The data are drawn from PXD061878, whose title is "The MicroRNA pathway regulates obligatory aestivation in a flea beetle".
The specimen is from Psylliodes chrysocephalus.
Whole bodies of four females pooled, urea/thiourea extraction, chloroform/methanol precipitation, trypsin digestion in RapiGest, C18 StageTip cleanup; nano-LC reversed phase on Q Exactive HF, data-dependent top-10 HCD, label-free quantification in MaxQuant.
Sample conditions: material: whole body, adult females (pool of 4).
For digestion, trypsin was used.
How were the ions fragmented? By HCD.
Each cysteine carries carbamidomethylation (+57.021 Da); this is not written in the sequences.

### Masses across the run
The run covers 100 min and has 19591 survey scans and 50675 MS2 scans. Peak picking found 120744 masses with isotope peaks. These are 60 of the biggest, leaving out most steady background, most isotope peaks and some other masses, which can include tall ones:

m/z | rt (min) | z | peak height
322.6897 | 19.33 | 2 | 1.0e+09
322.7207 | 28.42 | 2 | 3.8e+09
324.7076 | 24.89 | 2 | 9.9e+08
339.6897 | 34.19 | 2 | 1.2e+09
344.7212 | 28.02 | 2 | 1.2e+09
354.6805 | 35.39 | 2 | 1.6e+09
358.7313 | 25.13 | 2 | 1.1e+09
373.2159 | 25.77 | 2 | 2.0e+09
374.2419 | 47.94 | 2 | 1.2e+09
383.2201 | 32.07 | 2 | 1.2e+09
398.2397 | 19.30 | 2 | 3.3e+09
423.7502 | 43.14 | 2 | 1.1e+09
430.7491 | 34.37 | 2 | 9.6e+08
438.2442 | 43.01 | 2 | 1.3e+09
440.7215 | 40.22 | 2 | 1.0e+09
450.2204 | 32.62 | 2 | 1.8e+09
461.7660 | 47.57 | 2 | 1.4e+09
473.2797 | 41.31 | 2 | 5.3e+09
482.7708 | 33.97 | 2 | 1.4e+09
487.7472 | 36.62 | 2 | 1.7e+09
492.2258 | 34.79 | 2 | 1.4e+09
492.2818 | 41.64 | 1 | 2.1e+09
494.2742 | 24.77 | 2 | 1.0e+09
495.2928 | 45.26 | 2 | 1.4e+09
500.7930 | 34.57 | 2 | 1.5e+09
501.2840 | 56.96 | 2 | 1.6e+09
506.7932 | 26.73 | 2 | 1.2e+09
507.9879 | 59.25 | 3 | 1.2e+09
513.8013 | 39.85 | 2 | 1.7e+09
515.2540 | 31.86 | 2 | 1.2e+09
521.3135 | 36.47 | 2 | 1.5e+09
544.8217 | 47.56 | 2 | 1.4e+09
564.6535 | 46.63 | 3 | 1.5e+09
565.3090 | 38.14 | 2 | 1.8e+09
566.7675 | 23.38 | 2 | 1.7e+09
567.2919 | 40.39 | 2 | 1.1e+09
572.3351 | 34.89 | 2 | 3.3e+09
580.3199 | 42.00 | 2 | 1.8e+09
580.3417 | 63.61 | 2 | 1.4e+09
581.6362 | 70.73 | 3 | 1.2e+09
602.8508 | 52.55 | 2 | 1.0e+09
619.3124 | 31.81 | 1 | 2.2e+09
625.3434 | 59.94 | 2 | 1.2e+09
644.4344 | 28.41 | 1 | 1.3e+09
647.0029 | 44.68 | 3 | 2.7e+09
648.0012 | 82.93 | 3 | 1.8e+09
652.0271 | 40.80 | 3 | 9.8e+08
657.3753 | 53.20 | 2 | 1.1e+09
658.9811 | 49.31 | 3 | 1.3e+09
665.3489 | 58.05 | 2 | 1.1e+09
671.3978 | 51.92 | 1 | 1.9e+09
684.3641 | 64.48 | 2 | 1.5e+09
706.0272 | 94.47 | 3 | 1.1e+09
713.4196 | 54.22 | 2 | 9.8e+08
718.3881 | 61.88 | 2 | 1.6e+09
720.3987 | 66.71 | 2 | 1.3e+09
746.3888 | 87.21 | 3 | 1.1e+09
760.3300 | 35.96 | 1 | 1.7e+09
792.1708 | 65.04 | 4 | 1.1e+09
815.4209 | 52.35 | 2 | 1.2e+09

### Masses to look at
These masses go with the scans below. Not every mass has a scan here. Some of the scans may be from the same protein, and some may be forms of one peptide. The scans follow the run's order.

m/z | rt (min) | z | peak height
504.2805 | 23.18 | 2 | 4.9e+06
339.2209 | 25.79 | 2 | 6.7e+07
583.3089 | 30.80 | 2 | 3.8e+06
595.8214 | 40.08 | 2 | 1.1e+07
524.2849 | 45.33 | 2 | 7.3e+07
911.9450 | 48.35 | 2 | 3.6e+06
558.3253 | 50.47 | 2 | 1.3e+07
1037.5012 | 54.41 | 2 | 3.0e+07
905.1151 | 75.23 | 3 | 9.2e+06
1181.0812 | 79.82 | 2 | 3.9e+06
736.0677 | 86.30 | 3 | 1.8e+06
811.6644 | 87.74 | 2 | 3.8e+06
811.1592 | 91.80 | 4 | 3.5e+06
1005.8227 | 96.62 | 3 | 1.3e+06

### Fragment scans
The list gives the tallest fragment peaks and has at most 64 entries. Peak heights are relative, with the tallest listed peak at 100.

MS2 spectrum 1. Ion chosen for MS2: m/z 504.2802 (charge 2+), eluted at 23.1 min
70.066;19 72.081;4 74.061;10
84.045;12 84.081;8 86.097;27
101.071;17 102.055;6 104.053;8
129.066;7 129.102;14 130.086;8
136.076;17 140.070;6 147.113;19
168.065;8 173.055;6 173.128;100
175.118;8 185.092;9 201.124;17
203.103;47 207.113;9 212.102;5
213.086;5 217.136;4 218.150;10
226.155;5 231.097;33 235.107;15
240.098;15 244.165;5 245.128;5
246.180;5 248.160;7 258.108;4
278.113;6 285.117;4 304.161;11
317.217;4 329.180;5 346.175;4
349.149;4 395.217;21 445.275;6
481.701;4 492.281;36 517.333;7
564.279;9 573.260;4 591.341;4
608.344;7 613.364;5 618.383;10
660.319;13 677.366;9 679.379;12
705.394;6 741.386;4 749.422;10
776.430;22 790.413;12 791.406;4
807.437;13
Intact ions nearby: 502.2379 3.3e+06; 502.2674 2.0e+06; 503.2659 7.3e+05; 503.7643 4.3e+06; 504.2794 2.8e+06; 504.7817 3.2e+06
Peak assignments: 173.128 = a2; 86.097 = Imm-L/I; 147.113 = y1; 136.076 = Imm-Y; 201.124 = b2; 101.071 = Imm-Q; 129.102 = y1-H2O; 807.437 = y7; 679.379 = y6; 84.045 = Imm-Q-NH3; 790.413 = b7; 218.150 = y2; 84.081 = Imm-K-NH3; 130.086 = y1-NH3; 608.344 = y5; 445.275 = y4; 329.180 = b3; 349.149 = AYN internal
Putative peptide: SIQAYNIAK
Confidence in the match: 0.99
Source protein: Laminin subunit gamma-1 (PSYICH_LOCUS1094, A0A9P0G280)
Looks chimeric with: EQMTSLAVK, 2+, precursor 503.77. Ions: 246.180 = y2; 258.108 = b2; 317.217 = y3; 517.333 = y5; 618.383 = y6; 749.422 = y7

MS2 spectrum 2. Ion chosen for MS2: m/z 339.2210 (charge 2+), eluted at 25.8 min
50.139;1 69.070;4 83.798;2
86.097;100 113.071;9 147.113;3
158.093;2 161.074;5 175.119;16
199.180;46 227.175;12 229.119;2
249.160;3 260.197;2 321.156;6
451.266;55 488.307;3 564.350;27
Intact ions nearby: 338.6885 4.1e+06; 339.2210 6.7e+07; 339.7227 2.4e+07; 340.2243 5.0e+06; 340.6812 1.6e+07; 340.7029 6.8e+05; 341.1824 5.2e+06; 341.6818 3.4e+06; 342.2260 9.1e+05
Peak assignments: none
Putative peptide: no confident match

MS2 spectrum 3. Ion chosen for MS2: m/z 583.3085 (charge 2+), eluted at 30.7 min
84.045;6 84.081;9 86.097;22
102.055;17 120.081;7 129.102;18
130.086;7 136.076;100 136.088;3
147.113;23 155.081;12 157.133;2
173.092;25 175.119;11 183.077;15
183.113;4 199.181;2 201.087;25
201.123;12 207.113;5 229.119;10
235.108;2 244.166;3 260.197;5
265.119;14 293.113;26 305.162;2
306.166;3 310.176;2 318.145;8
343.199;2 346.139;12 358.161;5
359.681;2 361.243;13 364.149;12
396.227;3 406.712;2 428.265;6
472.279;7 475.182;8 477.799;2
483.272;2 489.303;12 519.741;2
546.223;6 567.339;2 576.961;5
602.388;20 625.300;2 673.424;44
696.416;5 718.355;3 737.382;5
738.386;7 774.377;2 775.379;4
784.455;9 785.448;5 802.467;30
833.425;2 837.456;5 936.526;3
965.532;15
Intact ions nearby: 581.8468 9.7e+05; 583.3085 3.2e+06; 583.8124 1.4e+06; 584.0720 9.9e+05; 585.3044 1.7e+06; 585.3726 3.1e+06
Peak assignments: 136.076 = Imm-Y; 673.424 = y6; 802.467 = y7; 293.113 = YE internal; 173.092 = a2; 201.087 = b2; 147.113 = y1; 86.097 = Imm-L/I; 602.388 = y5; 129.102 = y1-H2O; 102.055 = a1; 183.077 = b2-H2O; 965.532 = y8; 265.119 = YE-CO internal; 361.243 = y3; 346.139 = b3-H2O; 364.149 = b3; 489.303 = y4; 84.081 = Imm-K-NH3; 784.455 = y7-H2O; 475.182 = b4-H2O; 472.279 = y4-NH3; 130.086 = y1-NH3; 84.045 = Imm-E-H2O; 546.223 = b5-H2O; 260.197 = y2; 207.113 = AY-CO internal; 785.448 = y7-NH3; 235.108 = AY internal; 483.272 = y8²⁺; 343.199 = LQT internal
Putative peptide: EAYEALQTIK
Confidence in the match: 0.99
Source protein: Laminin subunit gamma-1 (PSYICH_LOCUS1094, A0A9P0G280)

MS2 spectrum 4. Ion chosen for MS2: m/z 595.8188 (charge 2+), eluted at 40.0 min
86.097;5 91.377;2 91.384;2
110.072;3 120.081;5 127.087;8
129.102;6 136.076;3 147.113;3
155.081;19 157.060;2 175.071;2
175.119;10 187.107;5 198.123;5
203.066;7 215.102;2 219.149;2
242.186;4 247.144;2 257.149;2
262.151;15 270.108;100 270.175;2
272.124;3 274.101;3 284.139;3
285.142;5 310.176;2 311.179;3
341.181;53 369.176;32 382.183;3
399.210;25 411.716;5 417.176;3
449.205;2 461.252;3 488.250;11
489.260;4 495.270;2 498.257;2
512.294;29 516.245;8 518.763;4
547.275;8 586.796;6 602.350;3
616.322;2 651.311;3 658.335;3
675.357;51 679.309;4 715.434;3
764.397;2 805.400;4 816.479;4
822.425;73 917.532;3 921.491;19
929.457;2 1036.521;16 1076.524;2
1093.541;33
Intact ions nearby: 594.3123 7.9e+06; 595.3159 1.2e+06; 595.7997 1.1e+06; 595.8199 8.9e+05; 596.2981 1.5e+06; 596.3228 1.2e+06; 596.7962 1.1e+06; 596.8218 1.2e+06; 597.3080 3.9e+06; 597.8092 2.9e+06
Peak assignments: 203.066 = b2; 129.102 = y1-H2O; 86.097 = Imm-L/I; 816.479 = y7; 602.350 = y5; 147.113 = y1; 715.434 = y6; 274.101 = b3; 917.532 = y8; 175.071 = a2
Putative peptide: SDATTLLNEVK
Confidence in the match: 0.90
Source protein: Laminin subunit gamma-1 (PSYICH_LOCUS1094, A0A9P0G280)

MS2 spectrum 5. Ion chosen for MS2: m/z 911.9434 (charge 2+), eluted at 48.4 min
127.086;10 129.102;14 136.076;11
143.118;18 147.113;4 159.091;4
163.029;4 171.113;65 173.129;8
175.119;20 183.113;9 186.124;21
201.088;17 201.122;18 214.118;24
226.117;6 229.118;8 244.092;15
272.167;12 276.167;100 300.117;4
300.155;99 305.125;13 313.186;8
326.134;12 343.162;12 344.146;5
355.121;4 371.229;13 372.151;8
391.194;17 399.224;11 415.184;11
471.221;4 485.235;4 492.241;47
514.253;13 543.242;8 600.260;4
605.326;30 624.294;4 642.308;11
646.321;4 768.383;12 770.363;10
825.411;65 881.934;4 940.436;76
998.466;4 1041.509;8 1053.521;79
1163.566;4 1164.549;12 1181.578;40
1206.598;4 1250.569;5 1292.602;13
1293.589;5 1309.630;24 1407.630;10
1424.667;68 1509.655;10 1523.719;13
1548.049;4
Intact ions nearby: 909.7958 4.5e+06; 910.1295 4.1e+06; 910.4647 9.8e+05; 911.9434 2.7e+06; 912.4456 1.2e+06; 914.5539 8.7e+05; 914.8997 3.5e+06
Peak assignments: 276.167 = y2; 300.155 = b3; 1053.521 = y9; 940.436 = y8; 1424.667 = y12; 825.411 = y7; 171.113 = b2; 492.241 = y4; 1181.578 = y10; 605.326 = y5; 1309.630 = y11; 175.119 = y1; 143.118 = a2; 201.122 = EV-CO internal; 391.194 = y3; 201.088 = AE internal; 244.092 = DQ internal; 1292.602 = y11-NH3; 371.229 = a4; 1523.719 = y13; 514.253 = b5; 768.383 = y6; 326.134 = EVD-H2O internal; 343.162 = VDQ internal; 1164.549 = y10-NH3; 399.224 = b4; 136.076 = Imm-Y; 642.308 = b6; 415.184 = AEVD internal; 770.363 = b7; 1407.630 = y12-NH3; 372.151 = DQQ internal; 229.118 = EV internal; 344.146 = EVD internal; 646.321 = y11-H2O²⁺; 485.235 = DQQL internal; 624.294 = b6-H2O; 471.221 = VDQQ internal; 1163.566 = y10-H2O
Putative peptide: VAEVDQQLDGYITDTR
Confidence in the match: 0.99
Source protein: Laminin subunit gamma-1 (PSYICH_LOCUS1094, A0A9P0G280)

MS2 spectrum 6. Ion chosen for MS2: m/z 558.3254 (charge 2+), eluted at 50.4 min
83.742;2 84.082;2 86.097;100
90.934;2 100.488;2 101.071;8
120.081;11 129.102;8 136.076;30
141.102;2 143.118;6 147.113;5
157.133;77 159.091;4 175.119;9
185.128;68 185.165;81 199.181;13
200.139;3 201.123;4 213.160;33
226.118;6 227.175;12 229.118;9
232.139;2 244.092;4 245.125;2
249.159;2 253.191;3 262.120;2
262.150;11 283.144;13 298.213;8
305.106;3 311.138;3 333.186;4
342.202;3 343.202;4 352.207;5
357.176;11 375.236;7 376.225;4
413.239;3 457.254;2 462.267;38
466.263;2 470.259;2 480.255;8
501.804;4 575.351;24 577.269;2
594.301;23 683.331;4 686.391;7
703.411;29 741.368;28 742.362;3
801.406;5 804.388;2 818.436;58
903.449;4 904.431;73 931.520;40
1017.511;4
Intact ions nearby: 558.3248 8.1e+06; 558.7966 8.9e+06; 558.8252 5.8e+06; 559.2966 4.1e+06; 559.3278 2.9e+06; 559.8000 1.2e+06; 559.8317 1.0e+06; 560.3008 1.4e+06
Peak assignments: 86.097 = Imm-L/I; 157.133 = a2; 185.128 = b2; 818.436 = y6; 931.520 = y7; 703.411 = y5; 199.181 = II-CO internal; 227.175 = II internal; 229.118 = ID internal; 129.102 = y1-H2O; 298.213 = b3; 686.391 = y5-NH3; 801.406 = y6-NH3; 147.113 = y1; 352.207 = y5²⁺; 343.202 = y5-H2O²⁺; 333.186 = y2; 201.123 = ID-CO internal; 159.091 = Imm-W; 342.202 = IID internal; 413.239 = b4; 84.082 = Imm-K-NH3; 457.254 = y7-H2O²⁺; 466.263 = y7²⁺
Putative peptide: AIIDELKWK
Confidence in the match: 0.50
Not ruled out: anything else (0.50)
Source protein: BED-type domain-containing protein (PSYICH_LOCUS5491, A0A9P0CSS7), if the peptide is right
Looks chimeric with: VIYFNFTGR, 2+, precursor 558.80. Ions: 175.119 = y1; 213.160 = b2; 232.139 = y2; 480.255 = y4; 594.301 = y5; 741.368 = y6; 904.431 = y7; 1017.511 = y8

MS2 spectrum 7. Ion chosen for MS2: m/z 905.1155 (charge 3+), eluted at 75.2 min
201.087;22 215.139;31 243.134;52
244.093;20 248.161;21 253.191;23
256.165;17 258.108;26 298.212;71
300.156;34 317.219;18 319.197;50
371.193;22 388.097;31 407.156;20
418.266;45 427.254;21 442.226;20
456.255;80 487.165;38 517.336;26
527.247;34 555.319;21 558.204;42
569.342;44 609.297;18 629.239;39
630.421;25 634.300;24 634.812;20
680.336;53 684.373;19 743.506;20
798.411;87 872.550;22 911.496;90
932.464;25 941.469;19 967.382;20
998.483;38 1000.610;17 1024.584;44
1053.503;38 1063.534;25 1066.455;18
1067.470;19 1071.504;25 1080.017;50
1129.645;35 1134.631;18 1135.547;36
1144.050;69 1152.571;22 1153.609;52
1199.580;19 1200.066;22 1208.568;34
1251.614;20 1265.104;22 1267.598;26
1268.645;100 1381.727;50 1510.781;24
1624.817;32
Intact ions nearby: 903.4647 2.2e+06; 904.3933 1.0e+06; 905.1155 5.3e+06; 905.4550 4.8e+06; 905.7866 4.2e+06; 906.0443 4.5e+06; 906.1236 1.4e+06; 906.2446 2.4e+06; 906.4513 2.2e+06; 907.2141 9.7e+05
Peak assignments: 1268.645 = y11; 911.496 = y8; 798.411 = y7; 456.255 = y4; 298.212 = b3; 1144.050 = y20²⁺; 1153.609 = y10; 243.134 = LE internal; 1080.017 = y18²⁺; 319.197 = y3; 1381.727 = y12; 1024.584 = y9; 569.342 = y5; 998.483 = y17²⁺; 1135.547 = y20-NH3²⁺; 1208.568 = y21²⁺; 300.156 = LEG internal; 1624.817 = y14; 215.139 = LE-CO internal; 258.108 = EGA internal; 932.464 = y16-NH3²⁺; 1071.504 = b10-H2O; 1510.781 = y13; 1265.104 = y22²⁺; 1200.066 = y21-NH3²⁺; 371.193 = LEGA internal; 555.319 = b6; 427.254 = b4; 248.161 = y2; 244.093 = DQ internal; 407.156 = YDQ internal; 1251.614 = y11-NH3; 1199.580 = y21-H2O²⁺; 684.373 = y6
Putative peptide: ALLEGAYDQQNEIDELLNDIHATK
Confidence in the match: 0.99
Source protein: Laminin subunit gamma-1 (PSYICH_LOCUS1094, A0A9P0G280)

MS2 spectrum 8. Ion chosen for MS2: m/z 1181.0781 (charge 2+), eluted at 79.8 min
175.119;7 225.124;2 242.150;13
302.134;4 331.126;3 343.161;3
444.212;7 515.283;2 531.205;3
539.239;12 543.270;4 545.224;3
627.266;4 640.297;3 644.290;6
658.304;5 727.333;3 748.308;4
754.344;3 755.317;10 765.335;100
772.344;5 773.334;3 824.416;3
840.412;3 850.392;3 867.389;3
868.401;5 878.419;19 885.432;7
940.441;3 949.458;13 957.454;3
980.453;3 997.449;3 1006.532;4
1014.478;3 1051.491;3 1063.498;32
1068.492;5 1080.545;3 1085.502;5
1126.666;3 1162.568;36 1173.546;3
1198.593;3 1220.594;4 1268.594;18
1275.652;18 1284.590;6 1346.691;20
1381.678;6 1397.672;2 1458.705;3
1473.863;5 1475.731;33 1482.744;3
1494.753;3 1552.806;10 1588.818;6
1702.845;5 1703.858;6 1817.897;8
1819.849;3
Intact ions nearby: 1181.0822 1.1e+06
Peak assignments: 765.335 = y6; 1162.568 = y10; 1475.731 = y13; 1063.498 = y9; 1346.691 = y12; 878.419 = y7; 1275.652 = y11; 242.150 = b2; 949.458 = y8; 539.239 = y4; 755.317 = b7-NH3; 1817.897 = y16; 885.432 = b8; 175.119 = y1; 444.212 = b4; 1703.858 = y15 M+1; 1588.818 = y14; 658.304 = b6; 1702.845 = y15; 1085.502 = b10; 868.401 = b8-NH3; 772.344 = b7; 1068.492 = b10-NH3; 748.308 = y6-NH3; 302.134 = SDV internal; 1482.744 = b14; 1198.593 = b11; 343.161 = DNI internal; 997.449 = b9-NH3; 640.297 = b6-H2O; 331.126 = QSD internal; 1051.491 = y19-NH3²⁺; 754.344 = b7-H2O; 1014.478 = b9; 1458.705 = y13-NH3; 225.124 = b2-NH3
Putative peptide: LQSDVDNIEAIVNALPEGCFR at M+1
Confidence in the match: 0.99
Source protein: Laminin subunit gamma-1 (PSYICH_LOCUS1094, A0A9P0G280)

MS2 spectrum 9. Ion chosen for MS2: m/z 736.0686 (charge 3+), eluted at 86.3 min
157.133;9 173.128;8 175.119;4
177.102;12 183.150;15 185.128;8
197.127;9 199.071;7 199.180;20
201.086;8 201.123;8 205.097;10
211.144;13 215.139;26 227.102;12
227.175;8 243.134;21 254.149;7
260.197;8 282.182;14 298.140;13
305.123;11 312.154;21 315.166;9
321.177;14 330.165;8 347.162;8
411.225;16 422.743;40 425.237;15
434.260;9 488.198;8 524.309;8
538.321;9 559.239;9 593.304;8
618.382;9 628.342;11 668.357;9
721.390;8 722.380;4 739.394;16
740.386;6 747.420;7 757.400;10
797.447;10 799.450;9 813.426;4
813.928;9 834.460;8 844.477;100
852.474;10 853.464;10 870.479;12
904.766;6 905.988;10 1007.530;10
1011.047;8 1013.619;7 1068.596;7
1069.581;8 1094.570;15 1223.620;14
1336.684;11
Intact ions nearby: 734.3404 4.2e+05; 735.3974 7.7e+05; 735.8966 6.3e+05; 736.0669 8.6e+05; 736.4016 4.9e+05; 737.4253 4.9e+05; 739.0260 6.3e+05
Peak assignments: 844.477 = y8; 422.743 = y8²⁺; 215.139 = a2; 312.154 = b3-H2O; 243.134 = b2; 199.180 = LL-CO internal; 739.394 = b7-H2O; 411.225 = PEAL internal; 1094.570 = y10; 425.237 = b4-H2O; 1223.620 = y11; 321.177 = y3; 298.140 = PEA internal; 870.479 = b8; 227.102 = PE internal; 1336.684 = y12; 1007.530 = y9; 852.474 = b8-H2O; 757.400 = b7; 853.464 = b8-NH3; 434.260 = y4; 315.166 = LNS internal; 157.133 = AL-CO internal; 538.321 = b5-H2O; 618.382 = y6; 524.309 = PEALI internal; 185.128 = AL internal; 227.175 = LL internal; 201.086 = EA internal; 201.123 = LS internal; 173.128 = LS-CO internal; 330.165 = b3; 747.420 = y7; 740.386 = b7-NH3
Putative peptide: ELSLLNSIIESYPEALISSK
Confidence in the match: 0.99
Source protein: Coiled-coil domain-containing protein 93 (PSYICH_LOCUS11556, A0A9P0D1N5)

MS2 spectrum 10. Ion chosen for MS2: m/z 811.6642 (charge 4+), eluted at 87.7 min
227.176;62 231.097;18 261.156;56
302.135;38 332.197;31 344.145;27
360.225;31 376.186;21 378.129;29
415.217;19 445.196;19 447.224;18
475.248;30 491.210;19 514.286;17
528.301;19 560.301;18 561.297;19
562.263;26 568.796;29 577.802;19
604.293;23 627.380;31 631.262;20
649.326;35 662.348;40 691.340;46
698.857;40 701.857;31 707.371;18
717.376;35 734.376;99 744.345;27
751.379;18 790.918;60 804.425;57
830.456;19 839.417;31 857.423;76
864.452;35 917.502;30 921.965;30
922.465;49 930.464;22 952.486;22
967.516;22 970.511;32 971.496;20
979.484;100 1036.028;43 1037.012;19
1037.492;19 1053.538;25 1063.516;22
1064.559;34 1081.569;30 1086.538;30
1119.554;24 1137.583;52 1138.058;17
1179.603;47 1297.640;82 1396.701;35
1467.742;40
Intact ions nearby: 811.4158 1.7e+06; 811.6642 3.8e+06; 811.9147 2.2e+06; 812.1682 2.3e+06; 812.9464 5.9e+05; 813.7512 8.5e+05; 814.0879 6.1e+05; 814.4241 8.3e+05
Peak assignments: 979.484 = y17²⁺; 734.376 = y13²⁺; 1297.640 = y11; 857.423 = b8; 227.176 = b2; 790.918 = y14²⁺; 261.156 = y2; 922.465 = y16²⁺ M+1; 1036.028 = y18²⁺; 1467.742 = y13; 698.857 = y12²⁺; 302.135 = TEA internal; 649.326 = y11²⁺; 1396.701 = y12; 717.376 = y6; 864.452 = y15²⁺; 970.511 = b9; 360.225 = y3; 627.380 = b6; 332.197 = FLA internal; 839.417 = b8-H2O; 1081.569 = y9; 921.965 = y16²⁺; 1086.538 = y19²⁺; 475.248 = y4; 378.129 = DDF internal; 344.145 = DDI internal; 1053.538 = b10-H2O; 604.293 = y5; 952.486 = b9-H2O; 967.516 = y8; 376.186 = DFL internal; 445.196 = DDIT internal; 528.301 = b5; 415.217 = LTEA internal; 830.456 = y7; 231.097 = TE internal; 447.224 = DFLA internal
Putative peptide: ILTEAVDDITTIDDFLAVSENHILEDVNK at M+1
Confidence in the match: 0.99
Source protein: Catenin alpha (PSYICH_LOCUS4580, A0A9P0CQ67)

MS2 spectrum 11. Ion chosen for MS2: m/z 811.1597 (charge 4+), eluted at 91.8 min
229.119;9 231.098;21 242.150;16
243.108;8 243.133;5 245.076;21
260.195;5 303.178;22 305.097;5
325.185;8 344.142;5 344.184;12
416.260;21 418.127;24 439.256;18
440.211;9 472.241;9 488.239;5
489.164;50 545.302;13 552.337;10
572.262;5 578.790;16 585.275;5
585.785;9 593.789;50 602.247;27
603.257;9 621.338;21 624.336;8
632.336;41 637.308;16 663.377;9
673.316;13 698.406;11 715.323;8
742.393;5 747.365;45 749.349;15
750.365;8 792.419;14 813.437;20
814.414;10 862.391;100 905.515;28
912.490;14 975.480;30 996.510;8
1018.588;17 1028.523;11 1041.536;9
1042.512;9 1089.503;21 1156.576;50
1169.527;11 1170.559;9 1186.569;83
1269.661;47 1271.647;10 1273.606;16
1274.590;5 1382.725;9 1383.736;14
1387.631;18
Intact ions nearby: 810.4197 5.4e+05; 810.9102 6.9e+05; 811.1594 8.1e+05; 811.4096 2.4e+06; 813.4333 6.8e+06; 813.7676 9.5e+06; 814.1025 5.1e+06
Peak assignments: 862.391 = y7; 1186.569 = y10; 1156.576 = b10; 593.789 = y10²⁺; 1269.661 = b11; 747.365 = y6; 632.336 = y5; 975.480 = y8; 303.178 = y2; 231.098 = TE internal; 416.260 = y3; 245.076 = ED internal; 1089.503 = y9; 813.437 = b7; 1387.631 = y12; 439.256 = b4-NH3; 242.150 = LQ internal; 578.790 = b10²⁺; 637.308 = y11²⁺; 1273.606 = y11; 749.349 = y13-H2O²⁺; 912.490 = b8; 1383.736 = b12 M+1; 545.302 = y4; 344.184 = ITE internal; 698.406 = b6; 1169.527 = y10-NH3; 552.337 = b5-NH3; 1382.725 = b12; 1041.536 = b9; 440.211 = PNID internal; 229.119 = DL internal; 472.241 = TELQ internal; 325.185 = b3-H2O; 243.108 = QN internal; 742.393 = b13²⁺; 488.239 = y8²⁺; 585.275 = y10-NH3²⁺; 243.133 = LE internal
Putative peptide: VKDLLEDVEDIITELQNSPNIDDSEIQR at M+1
Confidence in the match: 0.95
Source protein: Laminin subunit gamma-1 (PSYICH_LOCUS1094, A0A9P0G280)

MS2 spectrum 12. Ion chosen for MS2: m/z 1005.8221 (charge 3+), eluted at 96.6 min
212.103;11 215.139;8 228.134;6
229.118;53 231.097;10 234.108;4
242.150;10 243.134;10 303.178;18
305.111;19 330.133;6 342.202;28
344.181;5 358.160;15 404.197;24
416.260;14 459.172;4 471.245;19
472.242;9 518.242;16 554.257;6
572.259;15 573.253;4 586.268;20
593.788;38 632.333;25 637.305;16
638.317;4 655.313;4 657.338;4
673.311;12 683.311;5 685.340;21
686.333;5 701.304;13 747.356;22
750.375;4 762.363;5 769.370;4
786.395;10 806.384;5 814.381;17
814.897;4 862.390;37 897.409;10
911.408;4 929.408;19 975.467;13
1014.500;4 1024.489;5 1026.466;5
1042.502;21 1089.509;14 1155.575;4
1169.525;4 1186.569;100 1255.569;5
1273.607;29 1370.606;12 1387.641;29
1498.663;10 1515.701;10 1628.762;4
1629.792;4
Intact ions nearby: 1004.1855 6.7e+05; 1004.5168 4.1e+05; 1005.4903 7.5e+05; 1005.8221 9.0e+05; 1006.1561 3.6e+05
Peak assignments: 1186.569 = y10; 229.118 = b2; 593.788 = y10²⁺; 862.390 = y7; 1387.641 = y12; 1273.607 = y11; 342.202 = b3; 632.333 = y5; 747.356 = y6; 1042.502 = b9; 685.340 = b6; 586.268 = b5; 471.245 = b4; 929.408 = b8; 303.178 = y2; 814.381 = b7; 637.305 = y11²⁺; 358.160 = LED internal; 416.260 = y3; 1089.509 = y9; 975.467 = y8; 1370.606 = y12-NH3; 212.103 = PN internal; 1498.663 = y13-NH3; 242.150 = LQ internal; 1515.701 = y13; 243.134 = LE internal; 231.097 = TE internal; 472.242 = TELQ internal; 215.139 = IT internal; 228.134 = NI internal; 806.384 = y14-NH3²⁺; 1024.489 = b9-H2O; 344.181 = ITE internal; 1155.575 = b10; 911.408 = b8-H2O; 459.172 = DVED internal; 1014.500 = a9; 814.897 = y14²⁺
Putative peptide: DLLEDVEDIITELQNSPNIDDSEIQR at M+2
Confidence in the match: 0.99
Source protein: Laminin subunit gamma-1 (PSYICH_LOCUS1094, A0A9P0G280)

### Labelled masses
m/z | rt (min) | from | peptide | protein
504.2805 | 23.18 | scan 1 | SIQAYNIAK | Laminin subunit gamma-1 (A0A9P0G280)
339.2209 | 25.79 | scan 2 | unknown | -
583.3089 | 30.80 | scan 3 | EAYEALQTIK | Laminin subunit gamma-1 (A0A9P0G280)
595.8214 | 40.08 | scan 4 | SDATTLLNEVK | Laminin subunit gamma-1 (A0A9P0G280)
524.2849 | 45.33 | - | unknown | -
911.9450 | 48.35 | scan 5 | VAEVDQQLDGYITDTR | Laminin subunit gamma-1 (A0A9P0G280)
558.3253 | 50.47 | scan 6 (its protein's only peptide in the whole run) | AIIDELKWK (only a guess) | BED-type domain-containing protein (A0A9P0CSS7), if the peptide is right (rests on one peptide)
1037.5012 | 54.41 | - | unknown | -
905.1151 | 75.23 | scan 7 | ALLEGAYDQQNEIDELLNDIHATK | Laminin subunit gamma-1 (A0A9P0G280)
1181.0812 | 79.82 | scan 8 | LQSDVDNIEAIVNALPEGCFR at M+1 | Laminin subunit gamma-1 (A0A9P0G280)
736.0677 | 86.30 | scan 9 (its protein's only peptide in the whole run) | ELSLLNSIIESYPEALISSK | Coiled-coil domain-containing protein 93 (A0A9P0D1N5) (rests on one peptide)
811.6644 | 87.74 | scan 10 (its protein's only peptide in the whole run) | ILTEAVDDITTIDDFLAVSENHILEDVNK at M+1 | Catenin alpha (A0A9P0CQ67) (rests on one peptide)
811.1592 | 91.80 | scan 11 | VKDLLEDVEDIITELQNSPNIDDSEIQR at M+1 | Laminin subunit gamma-1 (A0A9P0G280)
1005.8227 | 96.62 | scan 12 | DLLEDVEDIITELQNSPNIDDSEIQR at M+2 | Laminin subunit gamma-1 (A0A9P0G280)

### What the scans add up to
- Scans 1, 3, 4, 5, 7, 8, 11 and 12: 8 peptides of Laminin subunit gamma-1 (PSYICH_LOCUS1094, A0A9P0G280). These scans cover residues 1208-1216, 1262-1272, 1325-1348, 1385-1394, 1470-1485, 1512-1539 and 1584-1604 of its 1610 residues.